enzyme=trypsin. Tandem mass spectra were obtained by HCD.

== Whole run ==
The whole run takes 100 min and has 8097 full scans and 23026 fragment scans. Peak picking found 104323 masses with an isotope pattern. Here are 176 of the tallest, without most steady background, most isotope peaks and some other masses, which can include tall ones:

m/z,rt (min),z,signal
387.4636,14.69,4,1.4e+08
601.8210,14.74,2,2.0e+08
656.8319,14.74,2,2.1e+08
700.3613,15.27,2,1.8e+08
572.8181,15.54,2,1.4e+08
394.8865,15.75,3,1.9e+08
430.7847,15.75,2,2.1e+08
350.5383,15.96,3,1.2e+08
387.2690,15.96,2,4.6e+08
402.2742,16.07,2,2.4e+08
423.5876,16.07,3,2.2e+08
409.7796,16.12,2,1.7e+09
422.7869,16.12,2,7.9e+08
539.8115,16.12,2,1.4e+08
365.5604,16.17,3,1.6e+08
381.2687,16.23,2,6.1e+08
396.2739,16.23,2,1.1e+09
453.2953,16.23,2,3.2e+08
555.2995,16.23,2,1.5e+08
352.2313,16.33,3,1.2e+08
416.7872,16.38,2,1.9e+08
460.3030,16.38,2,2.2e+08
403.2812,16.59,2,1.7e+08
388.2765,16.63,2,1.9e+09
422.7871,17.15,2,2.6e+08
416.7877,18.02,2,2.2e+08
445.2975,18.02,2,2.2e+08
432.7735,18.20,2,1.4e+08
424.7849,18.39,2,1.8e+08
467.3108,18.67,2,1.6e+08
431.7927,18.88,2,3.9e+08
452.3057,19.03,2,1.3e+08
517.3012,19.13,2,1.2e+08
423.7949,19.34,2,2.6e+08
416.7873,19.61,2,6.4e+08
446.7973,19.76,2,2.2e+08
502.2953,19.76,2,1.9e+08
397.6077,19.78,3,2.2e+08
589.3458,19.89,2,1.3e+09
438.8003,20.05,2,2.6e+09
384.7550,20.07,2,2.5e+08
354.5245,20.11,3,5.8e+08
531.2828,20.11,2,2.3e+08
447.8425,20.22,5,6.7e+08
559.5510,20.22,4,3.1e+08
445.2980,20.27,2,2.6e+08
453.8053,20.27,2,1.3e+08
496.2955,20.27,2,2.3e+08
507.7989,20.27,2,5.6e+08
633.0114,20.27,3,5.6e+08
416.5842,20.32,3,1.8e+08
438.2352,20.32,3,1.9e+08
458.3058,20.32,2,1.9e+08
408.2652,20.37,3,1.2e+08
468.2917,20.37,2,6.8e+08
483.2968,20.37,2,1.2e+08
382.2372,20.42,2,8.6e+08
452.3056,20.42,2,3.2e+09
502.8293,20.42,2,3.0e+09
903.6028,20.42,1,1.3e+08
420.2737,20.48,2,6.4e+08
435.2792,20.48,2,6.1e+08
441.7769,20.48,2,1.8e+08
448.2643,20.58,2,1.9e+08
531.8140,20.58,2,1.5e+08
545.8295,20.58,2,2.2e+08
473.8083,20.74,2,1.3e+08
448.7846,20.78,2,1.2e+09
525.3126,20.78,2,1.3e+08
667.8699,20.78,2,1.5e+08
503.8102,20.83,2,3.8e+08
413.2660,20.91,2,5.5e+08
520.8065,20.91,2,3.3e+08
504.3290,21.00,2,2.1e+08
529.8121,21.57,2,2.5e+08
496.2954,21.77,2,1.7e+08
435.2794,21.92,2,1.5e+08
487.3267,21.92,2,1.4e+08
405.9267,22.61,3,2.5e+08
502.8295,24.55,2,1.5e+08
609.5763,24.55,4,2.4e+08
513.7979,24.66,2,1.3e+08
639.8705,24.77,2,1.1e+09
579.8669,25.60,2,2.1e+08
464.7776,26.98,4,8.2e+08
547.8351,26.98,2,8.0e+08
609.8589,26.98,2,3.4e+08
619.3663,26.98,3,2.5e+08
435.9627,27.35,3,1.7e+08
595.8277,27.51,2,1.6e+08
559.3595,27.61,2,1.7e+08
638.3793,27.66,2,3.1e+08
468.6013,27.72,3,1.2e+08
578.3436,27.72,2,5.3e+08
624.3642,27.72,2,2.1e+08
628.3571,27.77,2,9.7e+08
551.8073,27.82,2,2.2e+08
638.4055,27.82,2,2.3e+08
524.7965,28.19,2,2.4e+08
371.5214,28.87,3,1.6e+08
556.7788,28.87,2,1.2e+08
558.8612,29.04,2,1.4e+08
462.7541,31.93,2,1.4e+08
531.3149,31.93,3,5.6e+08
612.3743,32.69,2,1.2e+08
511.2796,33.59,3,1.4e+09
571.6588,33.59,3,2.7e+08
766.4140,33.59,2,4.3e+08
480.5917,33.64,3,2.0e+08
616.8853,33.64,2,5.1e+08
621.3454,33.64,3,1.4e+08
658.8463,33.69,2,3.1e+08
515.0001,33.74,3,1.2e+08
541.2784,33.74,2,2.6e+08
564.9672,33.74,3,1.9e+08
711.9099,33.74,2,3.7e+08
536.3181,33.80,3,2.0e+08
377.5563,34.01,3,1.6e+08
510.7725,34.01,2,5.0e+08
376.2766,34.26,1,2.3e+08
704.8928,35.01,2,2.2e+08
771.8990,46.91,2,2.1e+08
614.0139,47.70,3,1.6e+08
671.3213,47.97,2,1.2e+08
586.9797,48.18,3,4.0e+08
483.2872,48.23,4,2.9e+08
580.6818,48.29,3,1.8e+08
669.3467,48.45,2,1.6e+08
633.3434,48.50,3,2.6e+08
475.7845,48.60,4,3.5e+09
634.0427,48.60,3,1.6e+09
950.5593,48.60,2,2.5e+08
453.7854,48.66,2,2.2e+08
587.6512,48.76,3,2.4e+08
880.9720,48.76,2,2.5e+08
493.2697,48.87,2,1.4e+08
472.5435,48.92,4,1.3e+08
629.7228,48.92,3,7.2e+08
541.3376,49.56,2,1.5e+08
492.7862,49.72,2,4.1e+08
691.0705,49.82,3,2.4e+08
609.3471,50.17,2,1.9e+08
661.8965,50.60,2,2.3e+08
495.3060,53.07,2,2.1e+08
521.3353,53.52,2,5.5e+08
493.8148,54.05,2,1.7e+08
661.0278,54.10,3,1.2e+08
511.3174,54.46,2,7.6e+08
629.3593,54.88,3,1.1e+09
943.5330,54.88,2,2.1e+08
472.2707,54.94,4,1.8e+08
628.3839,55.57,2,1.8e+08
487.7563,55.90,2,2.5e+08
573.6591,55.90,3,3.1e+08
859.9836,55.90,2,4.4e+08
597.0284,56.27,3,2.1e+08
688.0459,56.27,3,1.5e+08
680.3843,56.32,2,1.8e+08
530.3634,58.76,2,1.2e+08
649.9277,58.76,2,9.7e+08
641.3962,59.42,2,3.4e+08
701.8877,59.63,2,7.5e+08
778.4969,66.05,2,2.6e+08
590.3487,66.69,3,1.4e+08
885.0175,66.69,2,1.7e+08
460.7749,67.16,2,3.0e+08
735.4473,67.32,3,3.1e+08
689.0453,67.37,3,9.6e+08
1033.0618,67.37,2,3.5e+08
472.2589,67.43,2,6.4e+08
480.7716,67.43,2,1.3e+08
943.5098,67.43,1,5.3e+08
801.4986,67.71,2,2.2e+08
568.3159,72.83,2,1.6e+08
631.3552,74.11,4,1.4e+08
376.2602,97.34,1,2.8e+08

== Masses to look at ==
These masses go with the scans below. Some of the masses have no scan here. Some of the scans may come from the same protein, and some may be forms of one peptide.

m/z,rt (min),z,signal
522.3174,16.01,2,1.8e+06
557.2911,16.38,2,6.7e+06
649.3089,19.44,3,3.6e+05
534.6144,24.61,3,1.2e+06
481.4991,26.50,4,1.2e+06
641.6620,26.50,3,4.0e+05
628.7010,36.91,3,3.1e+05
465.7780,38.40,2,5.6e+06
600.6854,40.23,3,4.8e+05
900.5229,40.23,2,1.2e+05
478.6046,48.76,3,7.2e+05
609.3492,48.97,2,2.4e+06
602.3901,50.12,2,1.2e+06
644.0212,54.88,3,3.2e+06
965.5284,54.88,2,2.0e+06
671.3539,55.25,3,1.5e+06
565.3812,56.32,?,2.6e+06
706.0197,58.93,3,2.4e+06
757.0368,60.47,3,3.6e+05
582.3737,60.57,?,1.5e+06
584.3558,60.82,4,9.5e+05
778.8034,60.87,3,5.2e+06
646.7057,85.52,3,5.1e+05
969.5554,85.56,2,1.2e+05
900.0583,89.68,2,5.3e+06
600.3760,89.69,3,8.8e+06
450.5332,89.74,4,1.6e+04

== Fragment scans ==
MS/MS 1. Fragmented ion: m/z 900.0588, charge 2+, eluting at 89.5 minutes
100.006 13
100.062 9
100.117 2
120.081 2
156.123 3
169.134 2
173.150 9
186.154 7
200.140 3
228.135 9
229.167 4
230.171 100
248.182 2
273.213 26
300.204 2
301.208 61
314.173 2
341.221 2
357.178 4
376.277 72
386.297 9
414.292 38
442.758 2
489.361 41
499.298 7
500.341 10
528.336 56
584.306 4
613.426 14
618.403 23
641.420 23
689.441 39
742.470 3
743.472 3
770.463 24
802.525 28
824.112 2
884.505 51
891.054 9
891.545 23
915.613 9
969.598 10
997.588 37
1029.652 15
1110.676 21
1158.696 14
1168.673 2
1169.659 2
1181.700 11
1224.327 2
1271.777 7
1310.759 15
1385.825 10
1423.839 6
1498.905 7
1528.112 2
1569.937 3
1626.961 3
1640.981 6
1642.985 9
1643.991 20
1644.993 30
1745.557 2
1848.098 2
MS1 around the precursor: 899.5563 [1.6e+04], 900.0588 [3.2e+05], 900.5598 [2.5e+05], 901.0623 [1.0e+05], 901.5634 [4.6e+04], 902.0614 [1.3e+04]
Peak assignments: internal LN-28 = 200.140, internal LN = 228.135, tag ion = 230.171, a1 = 273.213, b1 = 301.208, internal IAE = 314.173, internal LNI = 341.221, internal NIE = 357.178, y1 = 376.277, a2 = 386.297, b2 = 414.292, y2 = 489.361, a3 = 500.341, b3 = 528.336, a4 = 613.426, y3 = 618.403, b4 = 641.420, y4 = 689.441, a5 = 742.470, b5 = 770.463, y5 = 802.525, b6 = 884.505, precursor-18^2 = 891.054, precursor-17^2 = 891.545, y6 = 915.613, a7 = 969.598, b7 = 997.588, y7 = 1029.652, b8 = 1110.676, y8 = 1158.696, y9 = 1271.777, b10 = 1310.759, y10 = 1385.825, b11 = 1423.839, y11 = 1498.905
Putative IDs:
1. (tmt)-ALNIENIIAEIK(tmt), probability 99%

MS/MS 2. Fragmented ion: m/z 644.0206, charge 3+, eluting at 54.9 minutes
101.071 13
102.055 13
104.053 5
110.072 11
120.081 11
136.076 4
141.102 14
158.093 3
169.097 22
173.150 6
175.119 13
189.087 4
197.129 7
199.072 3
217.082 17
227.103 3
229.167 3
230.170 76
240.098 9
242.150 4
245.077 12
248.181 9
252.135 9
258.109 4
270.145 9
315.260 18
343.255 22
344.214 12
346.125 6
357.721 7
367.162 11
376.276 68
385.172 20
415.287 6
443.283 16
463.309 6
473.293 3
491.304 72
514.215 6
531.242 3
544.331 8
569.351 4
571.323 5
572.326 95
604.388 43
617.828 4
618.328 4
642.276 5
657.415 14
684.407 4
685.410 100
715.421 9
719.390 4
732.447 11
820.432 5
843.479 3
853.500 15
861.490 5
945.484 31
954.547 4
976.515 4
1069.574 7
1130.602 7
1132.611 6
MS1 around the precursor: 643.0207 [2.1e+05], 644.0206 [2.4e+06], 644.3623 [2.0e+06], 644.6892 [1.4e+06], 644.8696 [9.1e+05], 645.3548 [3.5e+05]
Peak assignments: immonium Q = 101.071, immonium E = 102.055, internal PA-28 = 141.102, internal PA = 169.097, internal TD-28 = 189.087, internal TD-18 = 199.072, internal TD = 217.082, tag ion = 230.170, internal EQ-18 = 240.098, internal QL = 242.150, internal DE = 245.077, internal PAT-18 = 252.135, internal EQ = 258.109, internal PAT = 270.145, b1 = 344.214, internal TDE = 346.125, y4-18^2 = 357.721, y1 = 376.276, internal PATD = 385.172, a2 = 415.287, b2 = 443.283, y2-18 = 473.293, y2 = 491.304, internal PATDE = 514.215, a3 = 544.331, b3 = 572.326, y3 = 604.388, internal PATDEQ = 642.276, a4 = 657.415, b4 = 685.410, y4-17 = 715.421, y4 = 732.447, y5-18 = 843.479, b6 = 853.500, y5 = 861.490, b7 = 954.547, y6 = 976.515, b8 = 1069.574
Putative IDs:
1. (tmt)-NVEIPATDEQLDK(tmt), probability 90%

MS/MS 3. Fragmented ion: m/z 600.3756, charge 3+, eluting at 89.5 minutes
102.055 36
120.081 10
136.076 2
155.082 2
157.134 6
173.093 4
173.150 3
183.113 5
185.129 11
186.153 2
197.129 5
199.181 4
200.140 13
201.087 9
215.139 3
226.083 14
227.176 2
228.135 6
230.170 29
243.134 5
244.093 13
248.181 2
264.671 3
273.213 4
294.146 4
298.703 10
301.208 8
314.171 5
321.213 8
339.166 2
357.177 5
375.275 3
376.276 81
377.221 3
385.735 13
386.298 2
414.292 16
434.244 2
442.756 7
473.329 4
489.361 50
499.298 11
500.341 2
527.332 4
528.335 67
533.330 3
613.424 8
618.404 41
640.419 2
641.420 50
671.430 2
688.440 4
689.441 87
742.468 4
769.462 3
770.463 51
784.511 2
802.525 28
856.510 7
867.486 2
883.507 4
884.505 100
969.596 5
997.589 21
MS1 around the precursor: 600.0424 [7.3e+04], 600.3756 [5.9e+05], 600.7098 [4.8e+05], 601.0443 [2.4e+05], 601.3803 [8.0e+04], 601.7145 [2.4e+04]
The same neutral mass as scan 1, in a different charge state and at about the same time. Recurring here: that scan's b5, b6, b7, y1, y2, y3, y4 and y5.
Peak assignments: immonium E = 102.055, internal IA-28 = 157.134, internal AE-28 = 173.093, internal IA = 185.129, internal II-28 = 199.181, internal LN-28 = 200.140, internal AE = 201.087, internal IE-28 = 215.139, internal EN-18 = 226.083, internal II = 227.176, internal LN = 228.135, tag ion = 230.170, internal IE = 243.134, internal EN = 244.093, a1 = 273.213, b1 = 301.208, internal IAE = 314.171, internal NIE-18 = 339.166, internal NIE = 357.177, y1 = 376.276, a2 = 386.298, b2 = 414.292, y2 = 489.361, a3 = 500.341, b3 = 528.335, a4 = 613.424, y3 = 618.404, b4 = 641.420, y4-18 = 671.430, y4 = 689.441, a5 = 742.468, b5 = 770.463, y5-18 = 784.511, y5 = 802.525, a6 = 856.510, b6-17 = 867.486, b6 = 884.505, a7 = 969.596, b7 = 997.589
Putative IDs:
1. (tmt)-ALNIENIIAEIK(tmt), probability 99%

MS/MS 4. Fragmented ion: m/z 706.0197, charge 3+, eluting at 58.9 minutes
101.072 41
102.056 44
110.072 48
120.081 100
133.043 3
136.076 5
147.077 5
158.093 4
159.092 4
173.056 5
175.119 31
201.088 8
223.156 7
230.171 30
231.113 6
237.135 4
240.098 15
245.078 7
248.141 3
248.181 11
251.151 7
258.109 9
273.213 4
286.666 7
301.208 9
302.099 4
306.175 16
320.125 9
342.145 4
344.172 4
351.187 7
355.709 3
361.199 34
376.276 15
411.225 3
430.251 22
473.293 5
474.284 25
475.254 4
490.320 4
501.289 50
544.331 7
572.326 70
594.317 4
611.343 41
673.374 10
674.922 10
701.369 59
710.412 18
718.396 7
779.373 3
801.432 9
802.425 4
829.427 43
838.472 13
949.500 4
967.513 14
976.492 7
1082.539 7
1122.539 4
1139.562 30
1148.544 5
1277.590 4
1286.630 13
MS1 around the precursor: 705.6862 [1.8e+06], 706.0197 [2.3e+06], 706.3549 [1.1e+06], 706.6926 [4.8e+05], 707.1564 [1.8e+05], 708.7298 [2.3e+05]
Peak assignments: immonium Q = 101.072, immonium E = 102.056, immonium H = 110.072, immonium F = 120.081, y1-17 = 158.093, immonium W = 159.092, internal GD = 173.056, y1 = 175.119, internal EA = 201.088, internal HI-28 = 223.156, tag ion = 230.171, internal VH = 237.135, internal EQ-18 = 240.098, internal DE = 245.078, internal HI = 251.151, internal EQ = 258.109, a1 = 273.213, b1 = 301.208, internal GDE = 302.099, y4^2 = 306.175, internal FGD = 320.125, y2-17 = 344.172, y5^2 = 355.709, y2 = 361.199, y6-17^2 = 411.225, b2 = 430.251, a3 = 473.293, y3 = 474.284, y7-18^2 = 475.254, b3 = 501.289, a4 = 544.331, b4 = 572.326, y4-17 = 594.317, y4 = 611.343, a5 = 673.374, b5 = 701.369, y5 = 710.412, a6 = 801.432, b6 = 829.427, y6 = 838.472, y7-18 = 949.500, y7 = 967.513, b7 = 976.492, y8 = 1082.539, y9-17 = 1122.539, y9 = 1139.562, b9 = 1148.544, b10 = 1277.590, y10 = 1286.630
Putative IDs:
1. (tmt)-AEAAEQFGDEQVHIWR as its M+1 isotope, probability 99%

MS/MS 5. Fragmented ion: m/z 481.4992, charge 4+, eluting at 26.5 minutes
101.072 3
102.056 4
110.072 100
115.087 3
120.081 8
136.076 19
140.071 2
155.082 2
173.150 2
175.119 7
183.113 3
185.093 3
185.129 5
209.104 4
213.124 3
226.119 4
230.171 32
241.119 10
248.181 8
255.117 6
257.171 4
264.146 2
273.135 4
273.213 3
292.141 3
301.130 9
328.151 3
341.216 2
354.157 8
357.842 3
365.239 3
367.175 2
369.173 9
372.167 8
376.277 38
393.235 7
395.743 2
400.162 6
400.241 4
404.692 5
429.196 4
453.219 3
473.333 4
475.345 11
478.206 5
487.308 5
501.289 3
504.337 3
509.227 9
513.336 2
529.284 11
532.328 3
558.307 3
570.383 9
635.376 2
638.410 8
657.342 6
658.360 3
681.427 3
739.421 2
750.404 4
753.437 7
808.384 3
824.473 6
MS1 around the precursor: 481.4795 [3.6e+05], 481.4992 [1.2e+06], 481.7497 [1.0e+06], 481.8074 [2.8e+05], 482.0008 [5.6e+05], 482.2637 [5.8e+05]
Peak assignments: immonium H = 110.072, immonium Y = 136.076, internal PG = 155.082, internal AH = 209.104, internal APG = 226.119, tag ion = 230.171, b4^2 = 255.117, a2 = 273.135, internal PGH = 292.141, b2 = 301.130, b3-18 = 354.157, b10^3 = 367.175, b6^2 = 369.173, b3 = 372.167, y1 = 376.277, b7^2 = 404.692, b12^3 = 429.196, b8^2 = 453.219, y2 = 475.345, internal PGHAD = 478.206, b4 = 509.227, y8^2 = 558.307, y3 = 638.410, y4 = 753.437, y5 = 824.473
Putative IDs:
1. HYAHIDAPGHADYVK(tmt), probability 99%

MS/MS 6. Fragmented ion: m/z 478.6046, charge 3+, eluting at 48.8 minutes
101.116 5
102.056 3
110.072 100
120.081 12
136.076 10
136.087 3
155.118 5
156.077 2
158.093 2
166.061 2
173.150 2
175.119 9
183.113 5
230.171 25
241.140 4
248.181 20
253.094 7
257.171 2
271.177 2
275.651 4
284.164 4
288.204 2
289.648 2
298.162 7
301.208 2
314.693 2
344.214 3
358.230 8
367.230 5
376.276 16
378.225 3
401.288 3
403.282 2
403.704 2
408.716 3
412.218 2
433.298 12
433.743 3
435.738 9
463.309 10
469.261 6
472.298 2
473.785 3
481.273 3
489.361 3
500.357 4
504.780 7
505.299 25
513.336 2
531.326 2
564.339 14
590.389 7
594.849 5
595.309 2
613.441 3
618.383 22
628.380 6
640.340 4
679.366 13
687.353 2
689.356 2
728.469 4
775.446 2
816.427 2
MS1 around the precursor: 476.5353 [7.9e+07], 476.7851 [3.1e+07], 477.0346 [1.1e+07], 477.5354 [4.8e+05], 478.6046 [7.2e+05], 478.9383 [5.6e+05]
Peak assignments: immonium H = 110.072, immonium F = 120.081, tag ion = 230.171, internal HD = 253.094, b1 = 301.208, b2 = 358.230, y1 = 376.276, b5^2 = 378.225, y5^2 = 408.716, y2 = 433.298, b6^2 = 435.738, b3 = 505.299, y3 = 564.339, a4 = 590.389, b4 = 618.383, y4 = 679.366, y5 = 816.427
Putative IDs:
1. (tmt)-AGFLHDMGK(tmt), probability 99%

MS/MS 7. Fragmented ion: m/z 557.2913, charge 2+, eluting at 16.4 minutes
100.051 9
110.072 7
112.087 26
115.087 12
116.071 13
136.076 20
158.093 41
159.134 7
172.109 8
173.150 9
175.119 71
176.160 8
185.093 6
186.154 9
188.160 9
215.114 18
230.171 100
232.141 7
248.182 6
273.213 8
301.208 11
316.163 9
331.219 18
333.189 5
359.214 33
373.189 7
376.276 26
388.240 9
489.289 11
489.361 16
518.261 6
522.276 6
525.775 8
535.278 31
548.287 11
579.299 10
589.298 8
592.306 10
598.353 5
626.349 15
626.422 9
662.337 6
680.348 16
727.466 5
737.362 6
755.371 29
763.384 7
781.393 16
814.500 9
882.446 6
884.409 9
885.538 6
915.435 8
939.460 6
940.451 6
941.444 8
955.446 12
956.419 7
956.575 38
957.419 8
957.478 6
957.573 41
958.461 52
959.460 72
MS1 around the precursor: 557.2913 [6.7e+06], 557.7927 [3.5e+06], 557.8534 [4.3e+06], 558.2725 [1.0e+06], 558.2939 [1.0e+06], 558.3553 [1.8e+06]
Peak assignments: immonium R-17 = 112.087, immonium Y = 136.076, y1-17 = 158.093, y1 = 175.119, y2-17 = 215.114, tag ion = 230.171, y2 = 232.141, y3-17 = 316.163, a1 = 331.219, y3 = 333.189, b1 = 359.214, y5-17 = 518.261, b2 = 522.276, precursor-18^2 = 548.287, b3 = 579.299, y6 = 592.306, b4-18 = 662.337, b4 = 680.348, y7-18 = 737.362, y7 = 755.371, b5-18 = 763.384, b5 = 781.393, b6 = 882.446, b7 = 939.460
Putative IDs:
1. (tmt)-EYGTTTGR, probability 99%

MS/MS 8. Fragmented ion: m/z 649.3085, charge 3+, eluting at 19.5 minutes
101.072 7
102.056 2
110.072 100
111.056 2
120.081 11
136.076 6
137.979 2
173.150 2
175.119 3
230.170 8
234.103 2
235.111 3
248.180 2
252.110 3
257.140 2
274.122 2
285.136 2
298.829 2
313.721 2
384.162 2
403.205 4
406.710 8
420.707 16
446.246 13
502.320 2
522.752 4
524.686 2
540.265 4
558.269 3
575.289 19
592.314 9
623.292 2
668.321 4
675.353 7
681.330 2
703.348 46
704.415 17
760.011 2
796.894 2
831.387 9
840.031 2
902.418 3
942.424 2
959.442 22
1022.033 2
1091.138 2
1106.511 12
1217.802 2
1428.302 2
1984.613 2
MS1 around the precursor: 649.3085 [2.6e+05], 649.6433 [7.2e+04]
Peak assignments: immonium Q = 101.072, immonium E = 102.056, immonium H = 110.072, immonium F = 120.081, immonium Y = 136.076, y1 = 175.119, tag ion = 230.170, internal HN = 252.110, internal HF-28 = 257.140, internal HF = 285.136, y4 = 403.205, b5^2 = 420.707, b2 = 446.246, b7^2 = 522.752, y5 = 540.265, b8^2 = 558.269, b3 = 575.289, y6 = 668.321, a4 = 675.353, b4 = 703.348, y7 = 831.387, y8 = 902.418, y9-17 = 942.424, y9 = 959.442, y10 = 1106.511
Putative IDs:
1. (tmt)-TDEQHFGAYQHNGGR, probability 99%

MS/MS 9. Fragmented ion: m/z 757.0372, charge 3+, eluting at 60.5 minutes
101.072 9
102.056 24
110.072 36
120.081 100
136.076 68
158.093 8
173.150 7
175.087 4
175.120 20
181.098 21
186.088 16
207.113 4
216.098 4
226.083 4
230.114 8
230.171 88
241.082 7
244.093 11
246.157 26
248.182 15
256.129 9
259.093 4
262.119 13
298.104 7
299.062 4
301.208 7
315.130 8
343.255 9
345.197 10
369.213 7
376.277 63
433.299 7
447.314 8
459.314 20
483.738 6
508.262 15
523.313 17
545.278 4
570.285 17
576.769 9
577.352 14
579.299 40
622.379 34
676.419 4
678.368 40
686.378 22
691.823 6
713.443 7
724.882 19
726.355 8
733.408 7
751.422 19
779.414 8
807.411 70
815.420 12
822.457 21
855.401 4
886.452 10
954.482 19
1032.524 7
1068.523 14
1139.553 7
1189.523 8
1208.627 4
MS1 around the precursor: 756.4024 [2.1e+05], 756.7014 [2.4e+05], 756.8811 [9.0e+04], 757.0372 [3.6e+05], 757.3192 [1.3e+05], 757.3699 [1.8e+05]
Peak assignments: immonium E = 102.056, immonium F = 120.081, immonium Y = 136.076, internal NA-28 = 158.093, internal NA = 186.088, internal NE-28 = 216.098, internal NE-18 = 226.083, tag ion = 230.171, internal NE = 244.093, internal FN = 262.119, internal ANE = 315.130, b1 = 345.197, y1 = 376.277, y2-64 = 459.314, b2 = 508.262, y2 = 523.313, b3 = 579.299, y3-64 = 622.379, b4 = 678.368, y3 = 686.378, y4-64 = 751.422, a5 = 779.414, b5 = 807.411, y4 = 815.420, y5-64 = 822.457, y5 = 886.452, b6 = 954.482, b7 = 1068.523, b8 = 1139.553
Putative IDs:
1. (tmt)-DYAVEFNANEAEYM(ox)K(tmt) as its M+1 isotope, probability 99%

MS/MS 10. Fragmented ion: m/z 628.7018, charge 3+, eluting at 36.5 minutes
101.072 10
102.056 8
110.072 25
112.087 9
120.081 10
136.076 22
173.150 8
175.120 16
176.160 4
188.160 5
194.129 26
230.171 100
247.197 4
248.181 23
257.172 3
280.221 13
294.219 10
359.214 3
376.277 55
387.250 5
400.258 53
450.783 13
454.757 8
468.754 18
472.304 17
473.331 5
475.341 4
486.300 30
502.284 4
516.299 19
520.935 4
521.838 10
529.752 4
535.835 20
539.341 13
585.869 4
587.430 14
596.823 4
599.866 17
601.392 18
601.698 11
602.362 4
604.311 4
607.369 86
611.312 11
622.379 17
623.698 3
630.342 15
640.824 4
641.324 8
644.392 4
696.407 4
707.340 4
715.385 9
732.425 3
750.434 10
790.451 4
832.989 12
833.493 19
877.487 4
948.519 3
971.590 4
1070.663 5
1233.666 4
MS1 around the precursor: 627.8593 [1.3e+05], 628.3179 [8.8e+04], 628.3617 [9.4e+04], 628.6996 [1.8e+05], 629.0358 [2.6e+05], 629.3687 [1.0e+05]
Peak assignments: immonium Q = 101.072, immonium Y = 136.076, tag ion = 230.171, b1^2 = 294.219, y1 = 376.277, b3^2 = 400.258, b4^2 = 450.783, b5^2 = 486.300, b6^2 = 535.835, y2 = 539.341, b1 = 587.430, b7^2 = 599.866, precursor-64^3 = 607.369, y3-64 = 622.379, y9-17^2 = 640.824, y4-64 = 750.434, b5 = 971.590, b6 = 1070.663, y9-64 = 1233.666
Putative IDs:
1. (tmt)-K(tmt)PDTAVQM(ox)YK(tmt), probability 99%

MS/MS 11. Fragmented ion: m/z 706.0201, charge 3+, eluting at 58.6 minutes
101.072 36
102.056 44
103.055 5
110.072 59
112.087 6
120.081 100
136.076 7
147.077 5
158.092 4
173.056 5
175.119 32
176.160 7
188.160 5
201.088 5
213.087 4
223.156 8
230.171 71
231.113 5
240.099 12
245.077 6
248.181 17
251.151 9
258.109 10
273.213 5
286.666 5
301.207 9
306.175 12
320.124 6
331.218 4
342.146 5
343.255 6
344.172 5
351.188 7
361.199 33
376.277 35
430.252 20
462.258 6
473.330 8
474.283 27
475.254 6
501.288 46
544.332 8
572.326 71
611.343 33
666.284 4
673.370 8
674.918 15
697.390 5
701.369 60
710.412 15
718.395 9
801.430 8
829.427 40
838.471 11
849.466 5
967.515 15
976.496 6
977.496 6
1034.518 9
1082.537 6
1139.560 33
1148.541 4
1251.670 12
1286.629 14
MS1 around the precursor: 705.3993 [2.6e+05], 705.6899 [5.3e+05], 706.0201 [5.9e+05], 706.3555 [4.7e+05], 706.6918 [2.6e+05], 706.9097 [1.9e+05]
Peak assignments: immonium Q = 101.072, immonium E = 102.056, immonium H = 110.072, immonium R-17 = 112.087, immonium F = 120.081, y1-17 = 158.092, internal GD = 173.056, y1 = 175.119, internal EA = 201.088, internal HI-28 = 223.156, tag ion = 230.171, internal EQ-18 = 240.099, internal DE = 245.077, internal HI = 251.151, internal EQ = 258.109, a1 = 273.213, b1 = 301.207, y4^2 = 306.175, internal FGD = 320.124, y2-17 = 344.172, y2 = 361.199, b2 = 430.252, y3 = 474.283, y7-18^2 = 475.254, b3 = 501.288, a4 = 544.332, b4 = 572.326, y4 = 611.343, a5 = 673.370, b5 = 701.369, y5 = 710.412, a6 = 801.430, b6 = 829.427, y6 = 838.471, y7 = 967.515, b7 = 976.496, b7 isotope = 977.496, y8 = 1082.537, y9 = 1139.560, b9 = 1148.541, y10 = 1286.629
Putative IDs:
1. (tmt)-AEAAEQFGDEQVHIWR as its M+1 isotope, probability 99%

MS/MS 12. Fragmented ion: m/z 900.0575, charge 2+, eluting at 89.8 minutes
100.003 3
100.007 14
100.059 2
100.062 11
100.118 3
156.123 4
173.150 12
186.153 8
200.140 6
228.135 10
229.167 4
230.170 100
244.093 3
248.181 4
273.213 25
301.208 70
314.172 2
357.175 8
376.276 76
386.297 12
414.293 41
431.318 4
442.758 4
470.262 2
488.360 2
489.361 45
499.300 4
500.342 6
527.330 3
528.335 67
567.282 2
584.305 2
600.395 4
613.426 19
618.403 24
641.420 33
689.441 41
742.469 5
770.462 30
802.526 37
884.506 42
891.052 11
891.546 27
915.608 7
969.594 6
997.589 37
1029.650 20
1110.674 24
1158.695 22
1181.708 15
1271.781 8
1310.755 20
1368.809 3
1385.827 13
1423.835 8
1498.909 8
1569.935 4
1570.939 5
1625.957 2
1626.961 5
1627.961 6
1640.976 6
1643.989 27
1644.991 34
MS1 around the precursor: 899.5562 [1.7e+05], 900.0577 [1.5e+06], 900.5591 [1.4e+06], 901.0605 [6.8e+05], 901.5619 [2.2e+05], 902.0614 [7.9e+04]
The same precursor as scan 1 and at about the same time. Shared peaks include scan 1's y4, y5, y6, y7, y8, y9, y10 and y11.
Peak assignments: internal LN-28 = 200.140, internal LN = 228.135, tag ion = 230.170, internal EN = 244.093, a1 = 273.213, b1 = 301.208, internal IAE = 314.172, internal NIE = 357.175, y1 = 376.276, a2 = 386.297, b2 = 414.293, internal LNIE = 470.262, y2 = 489.361, a3 = 500.342, b3 = 528.335, y3-18 = 600.395, a4 = 613.426, y3 = 618.403, b4 = 641.420, y4 = 689.441, a5 = 742.469, b5 = 770.462, y5 = 802.526, b6 = 884.506, precursor-18^2 = 891.052, precursor-17^2 = 891.546, y6 = 915.608, a7 = 969.594, b7 = 997.589, y7 = 1029.650, b8 = 1110.674, y8 = 1158.695, b9 = 1181.708, y9 = 1271.781, b10 = 1310.755, y10 = 1385.827, b11 = 1423.835, y11 = 1498.909
Putative IDs:
1. (tmt)-ALNIENIIAEIK(tmt), probability 99%

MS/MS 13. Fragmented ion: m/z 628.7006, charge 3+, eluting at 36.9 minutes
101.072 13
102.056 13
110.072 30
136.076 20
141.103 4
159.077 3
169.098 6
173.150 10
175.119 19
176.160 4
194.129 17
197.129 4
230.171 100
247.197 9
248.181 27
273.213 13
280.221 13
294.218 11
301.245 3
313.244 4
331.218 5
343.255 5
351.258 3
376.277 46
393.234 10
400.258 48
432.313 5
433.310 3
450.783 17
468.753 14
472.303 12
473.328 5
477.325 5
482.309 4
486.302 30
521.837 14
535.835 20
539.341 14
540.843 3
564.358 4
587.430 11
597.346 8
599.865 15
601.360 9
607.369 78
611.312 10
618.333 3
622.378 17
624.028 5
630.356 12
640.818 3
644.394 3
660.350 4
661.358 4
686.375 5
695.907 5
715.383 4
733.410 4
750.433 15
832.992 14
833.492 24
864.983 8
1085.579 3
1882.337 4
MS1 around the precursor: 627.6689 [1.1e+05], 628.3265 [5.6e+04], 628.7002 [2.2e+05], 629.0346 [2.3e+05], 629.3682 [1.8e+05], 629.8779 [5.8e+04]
Same precursor as scan 10 and at about the same time. Recurring here: that scan's b1^2, b3^2, b4^2, b5^2, b6^2, b7^2, y1 and y2.
Peak assignments: immonium Q = 101.072, immonium Y = 136.076, tag ion = 230.171, b1^2 = 294.218, y1 = 376.277, b3^2 = 400.258, b4^2 = 450.783, b5^2 = 486.302, b6^2 = 535.835, y2 = 539.341, b1 = 587.430, b7^2 = 599.865, precursor-64^3 = 607.369, y3-64 = 622.378, y3 = 686.375, y4-64 = 750.433, y7 = 1085.579
Putative IDs:
1. (tmt)-K(tmt)PDTAVQM(ox)YK(tmt), probability 99%

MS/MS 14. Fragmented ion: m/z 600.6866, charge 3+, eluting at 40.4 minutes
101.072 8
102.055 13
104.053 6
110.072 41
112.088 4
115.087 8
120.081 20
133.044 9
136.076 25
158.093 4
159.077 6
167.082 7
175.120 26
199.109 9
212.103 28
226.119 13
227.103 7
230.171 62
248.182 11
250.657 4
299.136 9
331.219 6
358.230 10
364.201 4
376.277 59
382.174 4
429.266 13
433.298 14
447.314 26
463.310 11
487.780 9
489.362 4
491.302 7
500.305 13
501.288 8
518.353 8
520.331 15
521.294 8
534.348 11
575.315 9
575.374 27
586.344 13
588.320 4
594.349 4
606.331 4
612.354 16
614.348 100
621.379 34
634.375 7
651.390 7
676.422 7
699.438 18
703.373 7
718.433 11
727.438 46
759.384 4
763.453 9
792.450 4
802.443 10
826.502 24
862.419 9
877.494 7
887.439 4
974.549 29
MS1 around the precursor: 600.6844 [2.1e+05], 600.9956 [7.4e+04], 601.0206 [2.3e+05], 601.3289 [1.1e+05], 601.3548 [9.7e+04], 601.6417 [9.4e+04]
Peak assignments: internal TG = 159.077, internal PN = 212.103, tag ion = 230.171, internal PNS = 299.136, b2 = 358.230, y1 = 376.277, b3 = 429.266, y2 = 447.314, y8^2 = 487.780, b4 = 500.305, y3 = 518.353, y4 = 575.374, b5 = 614.348, y5 = 676.422, a6 = 699.438, b6 = 727.438, y6 = 763.453, b7 = 826.502, y7 = 877.494, y8 = 974.549
Putative IDs:
1. (tmt)-AGAANIVPNSTGAAK(tmt), probability 99%

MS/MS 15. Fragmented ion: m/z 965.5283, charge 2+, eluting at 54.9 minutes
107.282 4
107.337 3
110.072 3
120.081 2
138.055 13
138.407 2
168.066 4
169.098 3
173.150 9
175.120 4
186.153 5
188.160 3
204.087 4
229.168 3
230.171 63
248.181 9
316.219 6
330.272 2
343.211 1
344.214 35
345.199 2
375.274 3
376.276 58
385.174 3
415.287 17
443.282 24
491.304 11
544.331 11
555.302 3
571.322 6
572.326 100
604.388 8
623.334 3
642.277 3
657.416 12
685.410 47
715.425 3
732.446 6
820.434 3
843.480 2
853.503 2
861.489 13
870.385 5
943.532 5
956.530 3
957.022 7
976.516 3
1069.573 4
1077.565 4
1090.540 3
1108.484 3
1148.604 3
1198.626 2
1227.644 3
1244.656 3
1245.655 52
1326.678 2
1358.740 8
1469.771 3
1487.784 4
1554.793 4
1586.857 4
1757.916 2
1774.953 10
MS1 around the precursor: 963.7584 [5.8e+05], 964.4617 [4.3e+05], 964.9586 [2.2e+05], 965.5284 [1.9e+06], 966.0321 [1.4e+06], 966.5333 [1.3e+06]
The same neutral mass as scan 2, at another charge and at about the same time. Recurring here: scan 2's b6, b8, y1, y2, y3, y4, y5 and y6.
Peak assignments: internal PA = 169.098, tag ion = 230.171, a1 = 316.219, b1 = 344.214, y1 = 376.276, internal PATD = 385.174, a2 = 415.287, b2 = 443.282, y2 = 491.304, a3 = 544.331, b3-17 = 555.302, b3 = 572.326, y3 = 604.388, y9^2 = 623.334, internal PATDEQ = 642.277, a4 = 657.416, b4 = 685.410, y4-17 = 715.425, y4 = 732.446, y5-18 = 843.480, b6 = 853.503, y5 = 861.489, precursor-18^2 = 956.530, precursor-17^2 = 957.022, y6 = 976.516, b8 = 1069.573, y7 = 1077.565, y8 = 1148.604, b9 = 1198.626, y9-18 = 1227.644, y9 = 1245.655, b10 = 1326.678, y10 = 1358.740, y11-18 = 1469.771, y11 = 1487.784, b12 = 1554.793, y12 = 1586.857
Putative IDs:
1. (tmt)-NVEIPATDEQLDK(tmt), probability 99%

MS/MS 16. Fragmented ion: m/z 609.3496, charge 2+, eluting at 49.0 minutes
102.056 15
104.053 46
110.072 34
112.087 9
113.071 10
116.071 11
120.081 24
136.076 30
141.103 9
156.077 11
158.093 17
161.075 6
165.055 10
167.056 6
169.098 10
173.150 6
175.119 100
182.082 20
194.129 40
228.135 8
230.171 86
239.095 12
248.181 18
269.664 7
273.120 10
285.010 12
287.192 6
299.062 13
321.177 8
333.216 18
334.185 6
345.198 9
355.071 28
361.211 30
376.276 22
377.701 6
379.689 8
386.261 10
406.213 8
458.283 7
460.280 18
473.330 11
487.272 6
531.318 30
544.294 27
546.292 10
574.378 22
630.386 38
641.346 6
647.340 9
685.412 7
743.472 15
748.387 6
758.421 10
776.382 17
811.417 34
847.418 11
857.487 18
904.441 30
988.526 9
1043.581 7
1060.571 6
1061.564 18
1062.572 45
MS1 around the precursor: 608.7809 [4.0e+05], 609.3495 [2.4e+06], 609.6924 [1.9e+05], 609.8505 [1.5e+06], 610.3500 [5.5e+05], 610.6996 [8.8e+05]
Peak assignments: immonium M = 104.053, immonium R-17 = 112.087, y1-17 = 158.093, y1 = 175.119, tag ion = 230.171, y2-17 = 273.120, a1 = 333.216, b1 = 361.211, b2 = 460.280, b3 = 531.318, b4 = 630.386, b5 = 743.472, y7 = 758.421, y8 = 857.487, b8 = 1043.581
Putative IDs:
1. (tmt)-MVAVLNADR, probability 99%

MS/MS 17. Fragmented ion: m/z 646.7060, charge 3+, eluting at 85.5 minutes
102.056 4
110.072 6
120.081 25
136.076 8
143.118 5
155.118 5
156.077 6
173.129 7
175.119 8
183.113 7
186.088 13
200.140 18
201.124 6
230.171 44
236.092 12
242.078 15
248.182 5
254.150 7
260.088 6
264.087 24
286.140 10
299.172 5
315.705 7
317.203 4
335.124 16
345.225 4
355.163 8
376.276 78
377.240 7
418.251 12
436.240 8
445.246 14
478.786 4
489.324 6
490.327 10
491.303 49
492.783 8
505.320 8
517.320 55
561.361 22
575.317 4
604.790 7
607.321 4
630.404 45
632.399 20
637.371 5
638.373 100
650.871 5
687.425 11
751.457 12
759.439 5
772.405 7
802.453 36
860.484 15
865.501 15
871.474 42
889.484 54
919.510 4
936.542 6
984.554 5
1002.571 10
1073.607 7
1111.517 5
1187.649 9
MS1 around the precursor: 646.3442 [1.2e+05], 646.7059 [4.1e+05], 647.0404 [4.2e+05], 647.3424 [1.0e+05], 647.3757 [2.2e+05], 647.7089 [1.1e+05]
Peak assignments: immonium F = 120.081, internal TV-28 = 173.129, internal TV-18 = 183.113, internal AN = 186.088, internal TV = 201.124, tag ion = 230.171, internal GDS-18 = 242.078, internal GDS = 260.088, internal IGD = 286.140, internal LAN = 299.172, b1 = 317.203, y1 = 376.276, b2 = 418.251, a3 = 489.324, y2 = 491.303, b3 = 517.320, b4 = 630.404, y3 = 638.373, b5 = 687.425, y4 = 751.457, b6 = 802.453, y5 = 865.501, b7-18 = 871.474, b7 = 889.484, y6-17 = 919.510, y6 = 936.542, b8-18 = 984.554, b8 = 1002.571, b9 = 1073.607, b10 = 1187.649
Putative IDs:
1. (tmt)-STVIGDSLANIFDK(tmt), probability 99%

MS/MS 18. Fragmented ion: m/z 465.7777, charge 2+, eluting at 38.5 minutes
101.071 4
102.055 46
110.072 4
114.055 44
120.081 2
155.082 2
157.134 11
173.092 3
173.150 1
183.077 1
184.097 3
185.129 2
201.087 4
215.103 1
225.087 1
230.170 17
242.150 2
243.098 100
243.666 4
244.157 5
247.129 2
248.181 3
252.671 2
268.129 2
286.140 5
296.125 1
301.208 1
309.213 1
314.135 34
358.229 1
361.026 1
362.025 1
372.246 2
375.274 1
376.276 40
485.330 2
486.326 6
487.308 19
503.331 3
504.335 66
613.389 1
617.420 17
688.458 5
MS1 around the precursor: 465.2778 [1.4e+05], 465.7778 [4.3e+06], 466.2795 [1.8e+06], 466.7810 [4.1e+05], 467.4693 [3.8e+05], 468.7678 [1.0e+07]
Peak assignments: none
Putative IDs: no peptide assigned

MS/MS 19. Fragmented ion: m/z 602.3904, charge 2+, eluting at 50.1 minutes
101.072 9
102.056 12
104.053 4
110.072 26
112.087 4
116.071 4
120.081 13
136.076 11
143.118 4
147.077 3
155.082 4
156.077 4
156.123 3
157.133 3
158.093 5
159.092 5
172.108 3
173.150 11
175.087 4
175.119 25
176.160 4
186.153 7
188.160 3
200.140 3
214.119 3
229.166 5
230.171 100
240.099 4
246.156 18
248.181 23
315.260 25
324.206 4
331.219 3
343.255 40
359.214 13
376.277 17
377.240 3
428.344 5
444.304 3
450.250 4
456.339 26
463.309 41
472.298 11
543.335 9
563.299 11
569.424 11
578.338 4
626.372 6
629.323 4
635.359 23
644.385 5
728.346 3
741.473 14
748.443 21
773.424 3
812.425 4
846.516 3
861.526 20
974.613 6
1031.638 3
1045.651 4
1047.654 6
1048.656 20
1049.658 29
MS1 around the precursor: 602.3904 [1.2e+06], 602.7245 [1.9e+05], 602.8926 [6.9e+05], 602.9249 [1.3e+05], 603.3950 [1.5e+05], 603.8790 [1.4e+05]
Peak assignments: tag ion = 230.171, a1 = 315.260, b1 = 343.255, y1 = 376.277, a2 = 428.344, b2 = 456.339, y2 = 463.309, b3 = 569.424, y3 = 578.338, y4 = 635.359, b5 = 741.473, y5 = 748.443, y6 = 861.526
Putative IDs:
1. (tmt)-IILGDSK(tmt), probability 99%

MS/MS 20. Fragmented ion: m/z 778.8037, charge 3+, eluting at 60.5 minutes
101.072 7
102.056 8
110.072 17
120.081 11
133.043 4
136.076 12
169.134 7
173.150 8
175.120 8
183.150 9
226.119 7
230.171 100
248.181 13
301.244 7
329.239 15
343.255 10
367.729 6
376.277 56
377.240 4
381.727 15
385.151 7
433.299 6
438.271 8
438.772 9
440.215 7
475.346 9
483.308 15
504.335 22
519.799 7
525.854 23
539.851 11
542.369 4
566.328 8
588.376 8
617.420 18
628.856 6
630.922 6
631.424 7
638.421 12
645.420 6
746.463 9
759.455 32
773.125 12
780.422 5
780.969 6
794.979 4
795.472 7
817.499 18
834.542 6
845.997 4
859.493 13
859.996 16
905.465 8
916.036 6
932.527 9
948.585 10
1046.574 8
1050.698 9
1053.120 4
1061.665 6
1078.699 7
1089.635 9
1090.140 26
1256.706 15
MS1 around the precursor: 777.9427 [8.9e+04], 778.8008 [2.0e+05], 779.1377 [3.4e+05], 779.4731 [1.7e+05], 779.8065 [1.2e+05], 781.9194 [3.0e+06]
Peak assignments: immonium Q = 101.072, immonium E = 102.056, tag ion = 230.171, y1 = 376.277, internal NIPL = 438.271, internal PLND = 440.215, b7^2 = 483.308, y2 = 504.335, b8^2 = 539.851, b9^2 = 588.376, y3 = 617.420, y9^2 = 628.856, b4-17 = 638.421, y4 = 746.463, b12^2 = 759.455, precursor-17^3 = 773.125, b13^2 = 794.979, y5 = 817.499, b6-17 = 834.542, b14^2 = 859.493, b14^2 isotope = 859.996, b15^2 = 916.036, y6 = 932.527, b7-17 = 948.585, y7 = 1046.574, a8 = 1050.698, b8-17 = 1061.665, b8 = 1078.699, y9 = 1256.706
Putative IDs:
1. (tmt)-GIVRPVNIPLNDAELQK(tmt), probability 98%

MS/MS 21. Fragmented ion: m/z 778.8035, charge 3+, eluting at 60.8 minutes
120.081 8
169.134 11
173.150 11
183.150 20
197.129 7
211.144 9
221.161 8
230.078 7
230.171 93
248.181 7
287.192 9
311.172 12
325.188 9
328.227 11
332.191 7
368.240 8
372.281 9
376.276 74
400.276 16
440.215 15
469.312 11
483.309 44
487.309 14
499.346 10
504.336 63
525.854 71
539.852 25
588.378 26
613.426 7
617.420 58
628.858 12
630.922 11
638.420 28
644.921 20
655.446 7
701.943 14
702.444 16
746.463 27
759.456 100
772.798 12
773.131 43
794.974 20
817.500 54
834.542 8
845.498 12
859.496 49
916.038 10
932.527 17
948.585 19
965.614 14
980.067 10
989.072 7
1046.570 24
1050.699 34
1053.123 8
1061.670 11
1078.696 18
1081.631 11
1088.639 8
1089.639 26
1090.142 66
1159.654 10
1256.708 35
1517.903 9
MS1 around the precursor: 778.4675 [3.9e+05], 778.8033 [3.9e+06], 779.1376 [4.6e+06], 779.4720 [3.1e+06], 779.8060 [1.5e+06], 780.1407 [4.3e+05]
Same precursor as scan 20 and at about the same time. The peaks in common include scan 20's y2, y3, y4, y5, y6, y7, y9 and y9^2.
Peak assignments: internal PV-28 = 169.134, internal IP-28 = 183.150, internal PV = 197.129, internal IP = 211.144, internal ND = 230.078, tag ion = 230.171, b1 = 287.192, internal PVN = 311.172, internal NIP = 325.188, b4^2 = 328.227, b5-17^2 = 368.240, a2 = 372.281, y1 = 376.276, b2 = 400.276, internal PLND = 440.215, b7^2 = 483.309, y2-17 = 487.309, b3 = 499.346, y2 = 504.336, b8^2 = 539.852, b9^2 = 588.378, y3 = 617.420, y9^2 = 628.858, b4-17 = 638.420, b10^2 = 644.921, b4 = 655.446, b11^2 = 701.943, b11^2 isotope = 702.444, y4 = 746.463, b12^2 = 759.456, precursor-18^3 = 772.798, precursor-17^3 = 773.131, b13^2 = 794.974, y5 = 817.500, b6-17 = 834.542, b14^2 = 859.496, b15^2 = 916.038, y6 = 932.527, b7-17 = 948.585, b7 = 965.614, b16^2 = 980.067, y7 = 1046.570, a8 = 1050.699, b8-17 = 1061.670, b8 = 1078.696, y8 = 1159.654, y9 = 1256.708, b12 = 1517.903
Putative IDs:
1. (tmt)-GIVRPVNIPLNDAELQK(tmt), probability 99%

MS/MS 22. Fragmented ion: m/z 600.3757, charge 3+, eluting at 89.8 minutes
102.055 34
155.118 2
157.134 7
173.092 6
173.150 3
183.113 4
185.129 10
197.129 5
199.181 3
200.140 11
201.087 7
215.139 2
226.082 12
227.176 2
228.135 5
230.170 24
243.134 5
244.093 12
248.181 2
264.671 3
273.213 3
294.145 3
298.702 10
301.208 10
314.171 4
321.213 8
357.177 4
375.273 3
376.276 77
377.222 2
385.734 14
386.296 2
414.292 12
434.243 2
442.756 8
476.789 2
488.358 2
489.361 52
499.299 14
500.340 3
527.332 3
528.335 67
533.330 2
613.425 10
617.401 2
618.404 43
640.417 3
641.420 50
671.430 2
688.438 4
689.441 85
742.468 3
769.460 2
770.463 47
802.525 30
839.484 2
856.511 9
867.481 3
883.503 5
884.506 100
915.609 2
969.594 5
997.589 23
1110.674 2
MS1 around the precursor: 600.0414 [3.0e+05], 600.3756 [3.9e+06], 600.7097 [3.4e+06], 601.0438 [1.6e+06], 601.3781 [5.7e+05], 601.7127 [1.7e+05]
Same precursor as scan 3 and at about the same time. The peaks in common include that scan's b5, b6, b7, y1, y2, y3, y4 and y5.
Peak assignments: immonium E = 102.055, internal IA-28 = 157.134, internal AE-28 = 173.092, internal IA = 185.129, internal II-28 = 199.181, internal LN-28 = 200.140, internal AE = 201.087, internal IE-28 = 215.139, internal EN-18 = 226.082, internal II = 227.176, internal LN = 228.135, tag ion = 230.170, internal IE = 243.134, internal EN = 244.093, a1 = 273.213, b1 = 301.208, internal IAE = 314.171, internal NIE = 357.177, y1 = 376.276, a2 = 386.296, b2 = 414.292, y2 = 489.361, a3 = 500.340, b3 = 528.335, a4 = 613.425, y3 = 618.404, b4 = 641.420, y4-18 = 671.430, y4 = 689.441, a5 = 742.468, b5 = 770.463, y5 = 802.525, a6 = 856.511, b6-17 = 867.481, b6 = 884.506, y6 = 915.609, a7 = 969.594, b7 = 997.589, b8 = 1110.674
Putative IDs:
1. (tmt)-ALNIENIIAEIK(tmt), probability 99%

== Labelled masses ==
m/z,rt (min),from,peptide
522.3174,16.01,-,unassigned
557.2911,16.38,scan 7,(tmt)-EYGTTTGR
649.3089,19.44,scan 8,(tmt)-TDEQHFGAYQHNGGR
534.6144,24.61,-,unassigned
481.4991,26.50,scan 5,HYAHIDAPGHADYVK(tmt)
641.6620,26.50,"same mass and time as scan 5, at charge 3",HYAHIDAPGHADYVK(tmt)
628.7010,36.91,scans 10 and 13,(tmt)-K(tmt)PDTAVQM(ox)YK(tmt)
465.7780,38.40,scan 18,unassigned
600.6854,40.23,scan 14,(tmt)-AGAANIVPNSTGAAK(tmt)
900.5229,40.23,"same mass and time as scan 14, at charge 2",(tmt)-AGAANIVPNSTGAAK(tmt)
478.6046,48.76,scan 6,(tmt)-AGFLHDMGK(tmt)
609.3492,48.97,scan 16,(tmt)-MVAVLNADR
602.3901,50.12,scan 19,(tmt)-IILGDSK(tmt)
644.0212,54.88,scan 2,(tmt)-NVEIPATDEQLDK(tmt)
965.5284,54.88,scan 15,(tmt)-NVEIPATDEQLDK(tmt)
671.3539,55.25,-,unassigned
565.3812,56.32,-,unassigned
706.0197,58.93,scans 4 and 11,(tmt)-AEAAEQFGDEQVHIWR as its M+1 isotope
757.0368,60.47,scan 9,(tmt)-DYAVEFNANEAEYM(ox)K(tmt) as its M+1 isotope
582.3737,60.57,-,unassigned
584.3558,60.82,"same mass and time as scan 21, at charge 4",(tmt)-GIVRPVNIPLNDAELQK(tmt)
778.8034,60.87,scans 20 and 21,(tmt)-GIVRPVNIPLNDAELQK(tmt)
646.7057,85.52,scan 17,(tmt)-STVIGDSLANIFDK(tmt)
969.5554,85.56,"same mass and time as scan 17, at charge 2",(tmt)-STVIGDSLANIFDK(tmt)
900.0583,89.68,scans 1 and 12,(tmt)-ALNIENIIAEIK(tmt)
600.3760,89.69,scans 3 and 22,(tmt)-ALNIENIIAEIK(tmt)
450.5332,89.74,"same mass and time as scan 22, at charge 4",(tmt)-ALNIENIIAEIK(tmt)